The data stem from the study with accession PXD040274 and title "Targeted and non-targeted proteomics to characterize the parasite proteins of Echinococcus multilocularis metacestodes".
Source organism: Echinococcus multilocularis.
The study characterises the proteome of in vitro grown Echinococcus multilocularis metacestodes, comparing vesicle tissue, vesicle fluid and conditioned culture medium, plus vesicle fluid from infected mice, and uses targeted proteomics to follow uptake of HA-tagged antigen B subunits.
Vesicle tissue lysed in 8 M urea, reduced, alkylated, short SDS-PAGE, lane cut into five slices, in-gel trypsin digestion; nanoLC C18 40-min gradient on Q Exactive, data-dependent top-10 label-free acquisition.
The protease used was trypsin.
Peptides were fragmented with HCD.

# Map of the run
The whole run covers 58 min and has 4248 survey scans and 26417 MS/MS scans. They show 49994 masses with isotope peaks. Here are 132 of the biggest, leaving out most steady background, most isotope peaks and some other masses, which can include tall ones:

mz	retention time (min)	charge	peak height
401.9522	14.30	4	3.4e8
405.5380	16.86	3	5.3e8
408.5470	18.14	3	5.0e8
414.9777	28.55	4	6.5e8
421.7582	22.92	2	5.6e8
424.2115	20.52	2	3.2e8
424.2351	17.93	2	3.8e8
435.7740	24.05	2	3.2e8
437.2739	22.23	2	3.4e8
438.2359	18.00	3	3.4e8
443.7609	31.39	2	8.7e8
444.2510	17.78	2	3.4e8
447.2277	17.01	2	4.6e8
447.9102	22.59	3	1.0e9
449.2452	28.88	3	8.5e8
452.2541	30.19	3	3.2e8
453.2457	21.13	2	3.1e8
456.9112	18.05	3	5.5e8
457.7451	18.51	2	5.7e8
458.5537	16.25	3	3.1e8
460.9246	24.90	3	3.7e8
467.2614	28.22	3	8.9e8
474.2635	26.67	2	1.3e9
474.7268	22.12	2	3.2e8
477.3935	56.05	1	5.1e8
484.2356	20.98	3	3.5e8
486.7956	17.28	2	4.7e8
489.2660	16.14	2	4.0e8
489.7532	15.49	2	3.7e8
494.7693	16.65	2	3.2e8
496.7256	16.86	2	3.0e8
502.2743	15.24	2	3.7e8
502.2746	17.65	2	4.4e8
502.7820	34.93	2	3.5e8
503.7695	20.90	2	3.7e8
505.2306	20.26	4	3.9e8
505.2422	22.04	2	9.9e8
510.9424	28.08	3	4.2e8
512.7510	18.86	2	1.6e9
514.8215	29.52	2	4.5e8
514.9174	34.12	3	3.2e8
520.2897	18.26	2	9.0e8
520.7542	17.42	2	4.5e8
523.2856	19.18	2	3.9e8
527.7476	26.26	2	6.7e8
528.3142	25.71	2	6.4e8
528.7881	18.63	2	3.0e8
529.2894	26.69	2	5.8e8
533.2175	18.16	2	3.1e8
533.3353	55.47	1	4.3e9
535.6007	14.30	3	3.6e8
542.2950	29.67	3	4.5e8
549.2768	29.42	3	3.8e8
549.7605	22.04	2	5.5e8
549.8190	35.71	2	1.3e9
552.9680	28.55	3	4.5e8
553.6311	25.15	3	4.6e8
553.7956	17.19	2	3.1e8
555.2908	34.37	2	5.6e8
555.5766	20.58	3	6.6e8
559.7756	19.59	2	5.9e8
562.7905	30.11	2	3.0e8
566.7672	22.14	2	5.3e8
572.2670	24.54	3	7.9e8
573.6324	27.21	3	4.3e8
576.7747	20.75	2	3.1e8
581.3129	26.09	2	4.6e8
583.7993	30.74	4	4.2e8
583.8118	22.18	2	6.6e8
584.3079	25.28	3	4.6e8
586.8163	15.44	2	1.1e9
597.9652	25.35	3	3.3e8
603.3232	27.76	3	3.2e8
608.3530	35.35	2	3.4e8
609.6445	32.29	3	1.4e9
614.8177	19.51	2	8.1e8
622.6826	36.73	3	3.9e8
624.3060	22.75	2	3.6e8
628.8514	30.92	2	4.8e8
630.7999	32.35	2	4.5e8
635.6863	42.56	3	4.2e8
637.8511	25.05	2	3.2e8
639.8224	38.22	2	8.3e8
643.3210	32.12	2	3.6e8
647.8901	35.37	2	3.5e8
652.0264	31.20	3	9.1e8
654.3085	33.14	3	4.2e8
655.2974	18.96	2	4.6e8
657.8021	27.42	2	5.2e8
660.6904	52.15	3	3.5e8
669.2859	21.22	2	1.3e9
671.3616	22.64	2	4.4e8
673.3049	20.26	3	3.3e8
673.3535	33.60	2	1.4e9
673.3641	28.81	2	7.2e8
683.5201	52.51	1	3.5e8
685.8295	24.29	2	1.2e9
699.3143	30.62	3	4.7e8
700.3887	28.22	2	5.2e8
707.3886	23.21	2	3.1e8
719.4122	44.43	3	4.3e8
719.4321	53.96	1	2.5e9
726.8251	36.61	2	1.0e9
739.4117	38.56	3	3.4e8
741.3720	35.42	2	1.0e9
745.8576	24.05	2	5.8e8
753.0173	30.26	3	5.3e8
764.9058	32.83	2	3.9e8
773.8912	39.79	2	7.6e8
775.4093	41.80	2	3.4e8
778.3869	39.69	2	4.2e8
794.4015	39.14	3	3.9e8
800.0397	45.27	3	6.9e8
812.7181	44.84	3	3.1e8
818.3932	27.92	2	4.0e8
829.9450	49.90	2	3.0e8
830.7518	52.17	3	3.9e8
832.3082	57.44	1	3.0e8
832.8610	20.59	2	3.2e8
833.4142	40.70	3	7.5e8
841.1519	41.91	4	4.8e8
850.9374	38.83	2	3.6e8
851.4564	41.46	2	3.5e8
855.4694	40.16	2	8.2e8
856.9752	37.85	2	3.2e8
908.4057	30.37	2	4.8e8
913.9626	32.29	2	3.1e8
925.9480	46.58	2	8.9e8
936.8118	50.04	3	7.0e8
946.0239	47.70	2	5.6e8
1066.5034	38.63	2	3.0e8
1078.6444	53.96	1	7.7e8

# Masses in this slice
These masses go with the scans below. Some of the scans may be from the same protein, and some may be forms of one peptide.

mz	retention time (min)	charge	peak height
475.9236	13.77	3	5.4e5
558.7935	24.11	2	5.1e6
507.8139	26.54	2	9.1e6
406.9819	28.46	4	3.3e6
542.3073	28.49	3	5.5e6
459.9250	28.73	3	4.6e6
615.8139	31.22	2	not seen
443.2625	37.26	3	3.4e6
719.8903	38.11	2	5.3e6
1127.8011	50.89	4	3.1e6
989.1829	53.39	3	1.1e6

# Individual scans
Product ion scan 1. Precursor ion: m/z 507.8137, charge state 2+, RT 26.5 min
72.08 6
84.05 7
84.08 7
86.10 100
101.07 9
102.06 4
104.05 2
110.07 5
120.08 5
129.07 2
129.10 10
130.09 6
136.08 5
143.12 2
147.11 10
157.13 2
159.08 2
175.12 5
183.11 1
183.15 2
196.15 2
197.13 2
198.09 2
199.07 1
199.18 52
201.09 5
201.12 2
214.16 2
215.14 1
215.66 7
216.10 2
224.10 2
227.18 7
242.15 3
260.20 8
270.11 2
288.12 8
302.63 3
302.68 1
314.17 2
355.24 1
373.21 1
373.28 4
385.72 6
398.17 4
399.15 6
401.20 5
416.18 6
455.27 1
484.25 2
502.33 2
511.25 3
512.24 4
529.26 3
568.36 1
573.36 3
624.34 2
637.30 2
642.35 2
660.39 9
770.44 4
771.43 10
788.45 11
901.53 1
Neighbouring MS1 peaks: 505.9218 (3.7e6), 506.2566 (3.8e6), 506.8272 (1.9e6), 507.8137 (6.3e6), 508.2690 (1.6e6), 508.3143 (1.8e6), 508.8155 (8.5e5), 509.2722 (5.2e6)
Matched peaks:
| m/z | ion |
|---|---|
| 147.11 | y1 +K |
| 260.20 | y2 +L |
| 373.28 | y3 +I |
| 502.33 | y4 +E |
| 573.36 | y5 +A |
| 660.39 | y6 +S |
| 788.45 | y7 +Q |
| 901.53 | y8 +I |
| 227.18 | b2 +LI |
| 355.24 | b3 +Q |
| 642.35 | b6 +SAE |
| 129.10 | y1-H2O |
| 130.09 | y1-NH3 |
| 770.44 | y7-H2O |
| 771.43 | y7-NH3 |
| 385.72 | y7-H2O²⁺ |
| 624.34 | b6-H2O |
| 199.18 | a2 |
| 159.08 | SA internal |
| 198.09 | QS-H2O internal |
| 201.09 | AE internal |
| 214.16 | IQ-CO internal |
| 216.10 | QS internal |
| 242.15 | IQ internal |
| 270.11 | SAE-H2O internal |
| 288.12 | SAE internal |
| 314.17 | AEI internal |
| 401.20 | SAEI internal |
| 416.18 | QSAE internal |
| 84.05 | immonium E-H2O |
| 84.08 | immonium K-NH3 |
| 86.10 | immonium L/I |
| 101.07 | immonium Q |
| 102.06 | immonium E |
Candidates, best first:
1) LIQSAEILK, near certain
From: Exocyst complex component 3 (EmuJ_000970300, A0A068YBW3)

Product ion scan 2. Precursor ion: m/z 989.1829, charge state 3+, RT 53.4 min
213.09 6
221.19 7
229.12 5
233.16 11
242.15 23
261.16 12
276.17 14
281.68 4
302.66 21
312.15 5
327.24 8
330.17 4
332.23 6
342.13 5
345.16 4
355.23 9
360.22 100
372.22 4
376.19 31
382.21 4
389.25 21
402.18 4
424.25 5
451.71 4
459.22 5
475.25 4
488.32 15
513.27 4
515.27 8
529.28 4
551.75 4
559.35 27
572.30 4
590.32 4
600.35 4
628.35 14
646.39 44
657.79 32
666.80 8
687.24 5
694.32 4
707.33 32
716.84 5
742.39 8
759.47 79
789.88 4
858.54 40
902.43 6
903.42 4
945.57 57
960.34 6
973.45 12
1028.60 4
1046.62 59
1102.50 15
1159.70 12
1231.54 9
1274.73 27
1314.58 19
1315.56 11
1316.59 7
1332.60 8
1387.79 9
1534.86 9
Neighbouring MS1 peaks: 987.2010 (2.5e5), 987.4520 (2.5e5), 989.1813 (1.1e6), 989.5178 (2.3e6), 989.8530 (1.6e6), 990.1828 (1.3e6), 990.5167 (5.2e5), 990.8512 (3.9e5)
Matched peaks:
| m/z | ion |
|---|---|
| 276.17 | y2 +TR |
| 389.25 | y3 +L |
| 488.32 | y4 +V |
| 559.35 | y5 +A |
| 646.39 | y6 +S |
| 759.47 | y7 +I |
| 858.54 | y8 +V |
| 945.57 | y9 +S |
| 1046.62 | y10 +T |
| 1159.70 | y11 +L |
| 1274.73 | y12 +D |
| 1387.79 | y13 +L |
| 1534.86 | y14 +F |
| 242.15 | b3 +VAA |
| 355.23 | b4 +L |
| 515.27 | b5 +C(cam) |
| 628.35 | b6 +L |
| 742.39 | b7 +N |
| 902.43 | b8 +C(cam) |
| 973.45 | b9 +A |
| 1102.50 | b10 +E |
| 1231.54 | b11 +E |
| 1332.60 | b12 +T |
| 372.22 | y3-NH3 |
| 1028.60 | y10-H2O |
| 1314.58 | b12-H2O |
| 1315.56 | b12-NH3 |
| 327.24 | a4 |
| 600.35 | a6 |
| 229.12 | LD internal |
| 233.16 | FL-CO internal |
| 261.16 | FL internal |
| 312.15 | ETV-H2O internal |
| 330.17 | ETV internal |
| 345.16 | ALC(cam) internal |
| 376.19 | FLD internal |
| 475.25 | VFLD internal |
Candidates, best first:
1) VAALC(cam)LNC(cam)AEETVFLDLTSVISAVLTR, near certain
From: Exocyst complex component 3 (EmuJ_000970300, A0A068YBW3)

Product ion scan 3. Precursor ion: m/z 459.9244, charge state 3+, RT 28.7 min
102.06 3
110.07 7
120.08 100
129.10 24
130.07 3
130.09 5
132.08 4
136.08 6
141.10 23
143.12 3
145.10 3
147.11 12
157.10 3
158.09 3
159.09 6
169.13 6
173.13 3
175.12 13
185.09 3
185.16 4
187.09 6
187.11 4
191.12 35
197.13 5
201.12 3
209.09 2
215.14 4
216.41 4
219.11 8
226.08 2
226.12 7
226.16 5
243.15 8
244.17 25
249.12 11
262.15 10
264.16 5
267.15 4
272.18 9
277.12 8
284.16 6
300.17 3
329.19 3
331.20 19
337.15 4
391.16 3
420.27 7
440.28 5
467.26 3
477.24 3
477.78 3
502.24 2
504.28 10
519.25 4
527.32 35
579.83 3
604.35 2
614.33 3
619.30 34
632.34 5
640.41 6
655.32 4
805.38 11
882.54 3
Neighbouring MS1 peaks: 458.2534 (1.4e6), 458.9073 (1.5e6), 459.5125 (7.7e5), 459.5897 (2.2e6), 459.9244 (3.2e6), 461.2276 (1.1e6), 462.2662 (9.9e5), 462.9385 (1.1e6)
Matched peaks:
| m/z | ion |
|---|---|
| 147.11 | y1 +K |
| 244.17 | y2 +P |
| 331.20 | y3 +S |
| 527.32 | y5 +PV |
| 264.16 | y5²⁺ |
| 640.41 | y6 +I |
| 882.54 | y8 +NK |
| 579.83 | y10²⁺ +FE |
| 219.11 | b2 +AF |
| 129.10 | y1-H2O |
| 130.09 | y1-NH3 |
| 226.16 | y2-H2O |
| 157.10 | y3-H2O²⁺ |
| 191.12 | a2 |
| 169.13 | PV-CO internal |
| 185.09 | SP internal |
| 187.11 | VS internal |
| 197.13 | PV internal |
| 243.15 | NK internal |
| 249.12 | FE-CO internal |
| 277.12 | FE internal |
| 284.16 | PVS internal |
| 391.16 | FEN internal |
| 519.25 | FENK internal |
| 102.06 | immonium E |
| 120.08 | immonium F |
Candidates, best first:
1) AFFENKIPVSPK as its M+1 isotope, near certain
From: Exocyst complex component 3 (EmuJ_000970300, A0A068YBW3)

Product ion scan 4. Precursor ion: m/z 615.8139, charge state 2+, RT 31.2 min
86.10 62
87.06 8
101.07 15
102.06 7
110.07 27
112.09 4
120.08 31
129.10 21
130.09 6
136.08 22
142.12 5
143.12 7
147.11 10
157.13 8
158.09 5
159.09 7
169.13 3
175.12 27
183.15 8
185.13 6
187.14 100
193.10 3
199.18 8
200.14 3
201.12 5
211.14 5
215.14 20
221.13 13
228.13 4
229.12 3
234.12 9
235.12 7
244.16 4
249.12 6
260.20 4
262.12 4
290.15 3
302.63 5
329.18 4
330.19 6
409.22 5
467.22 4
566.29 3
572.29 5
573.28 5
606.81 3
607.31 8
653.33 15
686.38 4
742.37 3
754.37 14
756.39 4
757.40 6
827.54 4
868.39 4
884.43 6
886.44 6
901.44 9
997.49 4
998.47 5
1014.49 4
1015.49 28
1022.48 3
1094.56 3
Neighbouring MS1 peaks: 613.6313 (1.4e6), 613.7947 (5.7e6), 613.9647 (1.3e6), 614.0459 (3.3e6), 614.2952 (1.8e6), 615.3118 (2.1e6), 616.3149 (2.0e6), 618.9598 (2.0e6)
Matched peaks:
| m/z | ion |
|---|---|
| 175.12 | y1 +R |
| 467.22 | y3 +YE |
| 566.29 | y4 +V |
| 653.33 | y5 +S |
| 754.37 | y6 +T |
| 901.44 | y7 +F |
| 1015.49 | y8 +N |
| 215.14 | b2 +TL |
| 329.18 | b3 +N |
| 158.09 | y1-NH3 |
| 998.47 | y8-NH3 |
| 187.14 | a2 |
| 200.14 | LN-CO internal |
| 221.13 | FT-CO internal |
| 228.13 | LN internal |
| 234.12 | NF-CO internal |
| 249.12 | FT internal |
| 262.12 | NF internal |
| 86.10 | immonium L/I |
| 87.06 | immonium N |
| 102.06 | immonium E |
| 112.09 | immonium R-NH3 |
| 120.08 | immonium F |
| 136.08 | immonium Y |
Candidates, best first:
1) TLNFTSVYER as its M+1 isotope, near certain
From: Exocyst complex component 3 (EmuJ_000970300, A0A068YBW3)

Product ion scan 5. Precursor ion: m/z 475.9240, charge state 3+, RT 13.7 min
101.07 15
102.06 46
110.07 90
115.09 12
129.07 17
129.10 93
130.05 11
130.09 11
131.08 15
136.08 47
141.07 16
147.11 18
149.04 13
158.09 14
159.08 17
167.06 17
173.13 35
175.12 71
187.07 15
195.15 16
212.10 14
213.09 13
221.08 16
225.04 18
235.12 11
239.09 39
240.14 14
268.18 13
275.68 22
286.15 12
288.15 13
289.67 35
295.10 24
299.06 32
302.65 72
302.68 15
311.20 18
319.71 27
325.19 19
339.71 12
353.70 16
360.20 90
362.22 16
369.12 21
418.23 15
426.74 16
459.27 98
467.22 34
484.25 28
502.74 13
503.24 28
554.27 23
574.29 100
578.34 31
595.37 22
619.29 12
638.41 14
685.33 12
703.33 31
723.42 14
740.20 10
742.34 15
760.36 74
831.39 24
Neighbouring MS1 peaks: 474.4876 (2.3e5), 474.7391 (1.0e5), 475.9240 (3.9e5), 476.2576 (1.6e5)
Matched peaks:
| m/z | ion |
|---|---|
| 175.12 | y1 +R |
| 360.20 | y3 +GQ |
| 459.27 | y4 +V |
| 574.29 | y5 +D |
| 703.33 | y6 +E |
| 760.36 | y7 +G |
| 831.39 | y8 +A |
| 595.37 | b5 |
| 723.42 | b7 +AG |
| 362.22 | b7²⁺ |
| 426.74 | b8²⁺ +E |
| 484.25 | b9²⁺ +D |
| 158.09 | y1-NH3 |
| 286.15 | y2-NH3 |
| 685.33 | y6-H2O |
| 742.34 | y7-H2O |
| 268.18 | b2-NH3 |
| 578.34 | b5-NH3 |
| 289.67 | b5-NH3²⁺ |
| 325.19 | b6-NH3²⁺ |
| 353.70 | b7-NH3²⁺ |
| 418.23 | b8-NH3²⁺ |
| 129.07 | AG internal |
| 159.08 | GE-CO internal |
| 187.07 | GE internal |
| 212.10 | PN internal |
| 101.07 | immonium Q |
| 102.06 | immonium E |
Candidates, best first:
1) KRVPNAGEDVGQR, near certain
From: WD repeat containing protein 70 (EmuJ_000737000, A0A068Y980)

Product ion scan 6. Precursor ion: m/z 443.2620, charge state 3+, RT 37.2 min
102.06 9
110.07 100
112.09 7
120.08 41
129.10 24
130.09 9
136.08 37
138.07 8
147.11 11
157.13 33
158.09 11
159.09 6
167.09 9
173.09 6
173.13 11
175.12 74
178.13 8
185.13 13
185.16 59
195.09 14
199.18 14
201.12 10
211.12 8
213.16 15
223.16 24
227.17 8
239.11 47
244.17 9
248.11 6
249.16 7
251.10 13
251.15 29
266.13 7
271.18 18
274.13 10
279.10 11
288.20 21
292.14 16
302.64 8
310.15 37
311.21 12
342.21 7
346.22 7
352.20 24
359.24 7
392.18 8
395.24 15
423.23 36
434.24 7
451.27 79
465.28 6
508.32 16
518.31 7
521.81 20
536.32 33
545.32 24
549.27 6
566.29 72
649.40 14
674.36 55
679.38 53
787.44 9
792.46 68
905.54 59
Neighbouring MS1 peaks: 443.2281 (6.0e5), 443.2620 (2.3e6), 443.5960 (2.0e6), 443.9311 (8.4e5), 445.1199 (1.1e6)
Matched peaks:
| m/z | ion |
|---|---|
| 175.12 | y1 +R |
| 288.20 | y2 +L |
| 451.27 | y3 +Y |
| 566.29 | y4 +D |
| 679.38 | y5 +I |
| 792.46 | y6 +L |
| 905.54 | y7 +L |
| 521.81 | y8²⁺ +H |
| 185.13 | b2 +LA |
| 423.23 | b4 +TH |
| 536.32 | b5 +L |
| 649.40 | b6 +L |
| 158.09 | y1-NH3 |
| 271.18 | y2-NH3 |
| 434.24 | y3-NH3 |
| 549.27 | y4-NH3 |
| 518.31 | b5-H2O |
| 157.13 | a2 |
| 395.24 | a4 |
| 508.32 | a5 |
| 173.09 | AT internal |
| 199.18 | LL-CO internal |
| 211.12 | TH-CO internal |
| 223.16 | HL-CO internal |
| 227.17 | LL internal |
| 239.11 | TH internal |
| 251.10 | DY-CO internal |
| 251.15 | HL internal |
| 279.10 | DY internal |
| 292.14 | ATH-H2O internal |
| 310.15 | ATH internal |
| 352.20 | THL internal |
| 392.18 | IDY internal |
| 465.28 | THLL internal |
| 110.07 | immonium H |
| 112.09 | immonium R-NH3 |
| 136.08 | immonium Y |
Candidates, best first:
1) LATHLLIDYLR, near certain
From: Exocyst complex component 3 (EmuJ_000970300, A0A068YBW3)

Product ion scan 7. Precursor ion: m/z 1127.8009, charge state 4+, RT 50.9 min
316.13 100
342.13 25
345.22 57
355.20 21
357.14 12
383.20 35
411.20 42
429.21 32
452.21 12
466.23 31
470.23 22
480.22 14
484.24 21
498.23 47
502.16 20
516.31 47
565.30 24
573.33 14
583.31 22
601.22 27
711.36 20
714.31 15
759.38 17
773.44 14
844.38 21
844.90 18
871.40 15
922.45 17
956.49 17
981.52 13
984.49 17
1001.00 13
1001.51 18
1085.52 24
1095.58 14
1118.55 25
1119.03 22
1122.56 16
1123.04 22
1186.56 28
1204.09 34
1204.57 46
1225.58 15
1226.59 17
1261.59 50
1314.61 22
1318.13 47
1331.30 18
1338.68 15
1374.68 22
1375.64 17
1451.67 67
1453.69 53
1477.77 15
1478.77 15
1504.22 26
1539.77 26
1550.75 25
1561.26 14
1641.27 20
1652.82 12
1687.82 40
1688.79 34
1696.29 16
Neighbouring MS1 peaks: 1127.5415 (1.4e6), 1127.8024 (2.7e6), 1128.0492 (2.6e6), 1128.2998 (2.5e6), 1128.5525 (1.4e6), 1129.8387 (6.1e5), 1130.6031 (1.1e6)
Matched peaks:
| m/z | ion |
|---|---|
| 759.38 | y6 |
| 922.45 | y7 +Y |
| 1085.52 | y8 +Y |
| 1186.56 | y9 +T |
| 1314.61 | y10 +Q |
| 1451.67 | y11 +H |
| 1550.75 | y12 +V |
| 1687.82 | y13 +H |
| 1001.00 | y16²⁺ +TLV |
| 1122.56 | y18²⁺ +NE |
| 1204.09 | y19²⁺ +Y |
| 1261.59 | y20²⁺ +D |
| 1318.13 | y21²⁺ +L |
| 1374.68 | y22²⁺ +L |
| 1453.69 | y24²⁺ +GT |
| 1504.22 | y25²⁺ +T |
| 316.13 | b2 +EW |
| 429.21 | b3 +L |
| 1226.59 | b11 |
| 1696.29 | y28-NH3²⁺ |
| 411.20 | b3-H2O |
| 498.23 | b4-H2O |
| 1123.04 | prec-NH3⁴⁺ |
| 355.20 | LSPG internal |
| 383.20 | PGDL internal |
| 484.24 | PGDLT internal |
| 583.31 | PGDLTV internal |
Candidates, best first:
1) EWLSPGDLTVQC(cam)LTGTLLDYNETLVHVHQTYYQDLMPR as its M+2 isotope, near certain
From: Exocyst complex component 3 (EmuJ_000970300, A0A068YBW3)

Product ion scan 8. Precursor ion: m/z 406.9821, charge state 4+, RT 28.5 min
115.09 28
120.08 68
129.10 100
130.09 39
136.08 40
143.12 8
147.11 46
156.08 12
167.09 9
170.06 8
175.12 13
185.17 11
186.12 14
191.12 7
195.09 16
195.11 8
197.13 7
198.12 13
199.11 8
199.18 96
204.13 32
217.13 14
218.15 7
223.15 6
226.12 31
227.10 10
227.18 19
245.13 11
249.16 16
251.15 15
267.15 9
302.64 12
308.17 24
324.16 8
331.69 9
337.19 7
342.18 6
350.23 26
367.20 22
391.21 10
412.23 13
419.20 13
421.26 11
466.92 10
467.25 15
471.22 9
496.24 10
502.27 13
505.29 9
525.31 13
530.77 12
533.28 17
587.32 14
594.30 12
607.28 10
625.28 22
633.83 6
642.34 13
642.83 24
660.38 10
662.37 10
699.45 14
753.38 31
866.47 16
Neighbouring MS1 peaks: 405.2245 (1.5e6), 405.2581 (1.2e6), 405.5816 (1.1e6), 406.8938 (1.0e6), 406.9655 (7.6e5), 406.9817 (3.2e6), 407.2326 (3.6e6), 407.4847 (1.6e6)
Matched peaks:
| m/z | ion |
|---|---|
| 147.11 | y1 +K |
| 204.13 | y2 +G |
| 367.20 | y3 +Y |
| 496.24 | y4 +E |
| 625.28 | y5 +E |
| 753.38 | y6 +K |
| 866.47 | y7 +L |
| 502.27 | y8²⁺ +H |
| 530.77 | y9²⁺ +G |
| 587.32 | y10²⁺ +L |
| 466.92 | y12³⁺ +PQ |
| 227.18 | b2 +LL |
| 129.10 | y1-H2O |
| 130.09 | y1-NH3 |
| 186.12 | y2-H2O |
| 607.28 | y5-H2O |
| 642.34 | y11-H2O²⁺ |
| 642.83 | y11-NH3²⁺ |
| 199.18 | a2 |
| 308.17 | LGH internal |
| 421.26 | LGHL internal |
| 533.28 | PQLGH internal |
| 136.08 | immonium Y |
| 467.25 | y12³⁺ iso1 |
Candidates, best first:
1) LLPQLGHLKEEYGK, near certain
From: Exocyst complex component 3 (EmuJ_000970300, A0A068YBW3)

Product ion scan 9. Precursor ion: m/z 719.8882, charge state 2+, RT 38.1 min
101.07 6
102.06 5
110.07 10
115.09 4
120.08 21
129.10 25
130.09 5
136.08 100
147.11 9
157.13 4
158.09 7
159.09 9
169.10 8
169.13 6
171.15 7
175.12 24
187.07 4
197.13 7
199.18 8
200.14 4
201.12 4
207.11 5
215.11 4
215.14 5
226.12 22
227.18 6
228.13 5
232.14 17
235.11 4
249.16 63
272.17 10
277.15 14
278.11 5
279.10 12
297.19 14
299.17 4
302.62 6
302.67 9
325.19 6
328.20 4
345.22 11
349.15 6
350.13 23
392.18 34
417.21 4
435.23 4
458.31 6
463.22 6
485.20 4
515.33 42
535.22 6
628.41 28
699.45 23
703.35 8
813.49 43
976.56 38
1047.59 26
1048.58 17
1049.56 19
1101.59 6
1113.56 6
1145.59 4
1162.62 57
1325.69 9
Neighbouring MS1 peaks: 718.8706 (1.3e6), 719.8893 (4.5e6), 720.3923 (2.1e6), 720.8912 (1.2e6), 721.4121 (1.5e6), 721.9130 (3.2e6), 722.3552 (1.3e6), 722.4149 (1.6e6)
Matched peaks:
| m/z | ion |
|---|---|
| 175.12 | y1 +R |
| 232.14 | y2 +G |
| 345.22 | y3 +I |
| 458.31 | y4 +L |
| 515.33 | y5 +G |
| 628.41 | y6 +I |
| 699.45 | y7 +A |
| 813.49 | y8 +N |
| 976.56 | y9 +Y |
| 1047.59 | y10 +A |
| 1162.62 | y11 +D |
| 1325.69 | y12 +Y |
| 277.15 | b2 +IY |
| 392.18 | b3 +D |
| 463.22 | b4 +A |
| 158.09 | y1-NH3 |
| 215.11 | y2-NH3 |
| 328.20 | y3-NH3 |
| 1145.59 | y11-NH3 |
| 249.16 | a2 |
| 435.23 | a4 |
| 187.07 | DA internal |
| 199.18 | LI-CO internal |
| 207.11 | AY-CO internal |
| 227.18 | LI internal |
| 235.11 | AY internal |
| 278.11 | YN internal |
| 279.10 | YD internal |
| 299.17 | NAI internal |
| 349.15 | AYN internal |
| 350.13 | YDA internal |
| 136.08 | immonium Y |
Candidates, best first:
1) IYDAYNAIGLIGR, near certain
From: Exocyst complex component 3 (EmuJ_000970300, A0A068YBW3)

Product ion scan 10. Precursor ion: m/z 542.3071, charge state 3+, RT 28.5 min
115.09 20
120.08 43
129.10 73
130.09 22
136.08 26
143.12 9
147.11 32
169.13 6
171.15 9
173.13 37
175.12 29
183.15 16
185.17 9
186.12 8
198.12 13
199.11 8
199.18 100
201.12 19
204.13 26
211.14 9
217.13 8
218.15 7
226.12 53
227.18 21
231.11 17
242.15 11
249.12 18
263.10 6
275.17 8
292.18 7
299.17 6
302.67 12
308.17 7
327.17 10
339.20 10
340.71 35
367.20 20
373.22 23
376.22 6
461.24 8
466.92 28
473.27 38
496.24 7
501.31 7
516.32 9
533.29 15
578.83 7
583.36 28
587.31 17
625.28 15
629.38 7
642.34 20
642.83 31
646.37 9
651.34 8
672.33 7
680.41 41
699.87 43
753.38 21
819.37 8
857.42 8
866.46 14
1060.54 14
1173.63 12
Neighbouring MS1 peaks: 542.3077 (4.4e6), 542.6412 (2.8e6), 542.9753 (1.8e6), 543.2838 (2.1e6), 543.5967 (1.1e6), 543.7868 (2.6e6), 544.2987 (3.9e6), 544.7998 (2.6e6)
The same neutral mass as scan 8, in a different charge state and at about the same time. Recurring here: that scan's y2, y3, y4, y5, y6, y7, y10²⁺ and y12³⁺.
Matched peaks:
| m/z | ion |
|---|---|
| 147.11 | y1 +K |
| 204.13 | y2 +G |
| 367.20 | y3 +Y |
| 496.24 | y4 +E |
| 625.28 | y5 +E |
| 753.38 | y6 +K |
| 866.46 | y7 +L |
| 1060.54 | y9 +GH |
| 1173.63 | y10 +L |
| 587.31 | y10²⁺ |
| 651.34 | y11²⁺ +Q |
| 699.87 | y12²⁺ +P |
| 466.92 | y12³⁺ |
| 227.18 | b2 +LL |
| 129.10 | y1-H2O |
| 130.09 | y1-NH3 |
| 186.12 | y2-H2O |
| 642.34 | y11-H2O²⁺ |
| 642.83 | y11-NH3²⁺ |
| 199.18 | a2 |
| 299.17 | QLG internal |
| 308.17 | LGH internal |
| 339.20 | LPQ internal |
| 533.29 | PQLGH internal |
| 646.37 | PQLGHL internal |
| 136.08 | immonium Y |
Candidates, best first:
1) LLPQLGHLKEEYGK, near certain
From: Exocyst complex component 3 (EmuJ_000970300, A0A068YBW3)

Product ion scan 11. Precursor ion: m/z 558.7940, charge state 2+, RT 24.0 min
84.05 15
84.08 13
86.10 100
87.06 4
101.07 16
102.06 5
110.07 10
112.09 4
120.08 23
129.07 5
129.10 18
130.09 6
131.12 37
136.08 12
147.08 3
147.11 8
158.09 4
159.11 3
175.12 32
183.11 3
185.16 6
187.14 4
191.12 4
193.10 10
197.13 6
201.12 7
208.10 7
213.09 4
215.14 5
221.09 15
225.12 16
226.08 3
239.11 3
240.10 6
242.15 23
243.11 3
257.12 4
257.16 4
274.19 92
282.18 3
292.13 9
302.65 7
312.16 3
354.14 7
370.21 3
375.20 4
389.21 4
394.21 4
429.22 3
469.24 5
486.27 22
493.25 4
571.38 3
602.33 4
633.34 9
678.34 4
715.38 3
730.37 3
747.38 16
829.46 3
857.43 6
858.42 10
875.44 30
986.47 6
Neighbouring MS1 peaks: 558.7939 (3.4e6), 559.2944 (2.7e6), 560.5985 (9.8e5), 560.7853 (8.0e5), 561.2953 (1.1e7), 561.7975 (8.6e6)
Matched peaks:
| m/z | ion |
|---|---|
| 175.12 | y1 +R |
| 274.19 | y2 +V |
| 389.21 | y3 +D |
| 486.27 | y4 +P |
| 633.34 | y5 +F |
| 747.38 | y6 +N |
| 875.44 | y7 +Q |
| 242.15 | b2 +LQ |
| 370.21 | b3 +Q |
| 158.09 | y1-NH3 |
| 257.16 | y2-NH3 |
| 469.24 | y4-NH3 |
| 857.43 | y7-H2O |
| 858.42 | y7-NH3 |
| 429.22 | y7-H2O²⁺ |
| 986.47 | y8-NH3 |
| 493.25 | y8-H2O²⁺ |
| 225.12 | b2-NH3 |
| 213.09 | PD internal |
| 243.11 | QN internal |
| 257.12 | QQ internal |
| 312.16 | PDV internal |
| 84.05 | immonium Q-NH3 |
| 86.10 | immonium L/I |
| 87.06 | immonium N |
| 101.07 | immonium Q |
| 112.09 | immonium R-NH3 |
| 120.08 | immonium F |
Candidates, best first:
1) LQQNFPDVR, near certain
From: Exocyst complex component 3 (EmuJ_000970300, A0A068YBW3)

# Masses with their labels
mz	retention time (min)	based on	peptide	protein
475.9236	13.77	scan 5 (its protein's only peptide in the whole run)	KRVPNAGEDVGQR	WD repeat containing protein 70 (A0A068Y980) (rests on one peptide)
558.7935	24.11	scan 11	LQQNFPDVR	Exocyst complex component 3 (A0A068YBW3)
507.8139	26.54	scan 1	LIQSAEILK	Exocyst complex component 3 (A0A068YBW3)
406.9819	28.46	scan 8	LLPQLGHLKEEYGK	Exocyst complex component 3 (A0A068YBW3)
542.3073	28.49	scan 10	LLPQLGHLKEEYGK	Exocyst complex component 3 (A0A068YBW3)
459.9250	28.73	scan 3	AFFENKIPVSPK as its M+1 isotope	Exocyst complex component 3 (A0A068YBW3)
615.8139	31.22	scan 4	TLNFTSVYER as its M+1 isotope	Exocyst complex component 3 (A0A068YBW3)
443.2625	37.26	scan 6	LATHLLIDYLR	Exocyst complex component 3 (A0A068YBW3)
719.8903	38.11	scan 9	IYDAYNAIGLIGR	Exocyst complex component 3 (A0A068YBW3)
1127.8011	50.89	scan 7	EWLSPGDLTVQC(cam)LTGTLLDYNETLVHVHQTYYQDLMPR as its M+2 isotope	Exocyst complex component 3 (A0A068YBW3)
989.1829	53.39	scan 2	VAALC(cam)LNC(cam)AEETVFLDLTSVISAVLTR	Exocyst complex component 3 (A0A068YBW3)

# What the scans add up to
- Scans 1, 2, 3, 4, 6, 7, 8, 9, 10 and 11: 9 peptides of Exocyst complex component 3 (EmuJ_000970300, A0A068YBW3). These scans cover residues 531-620, 626-635, 642-675 and 692-700 of its 749 residues.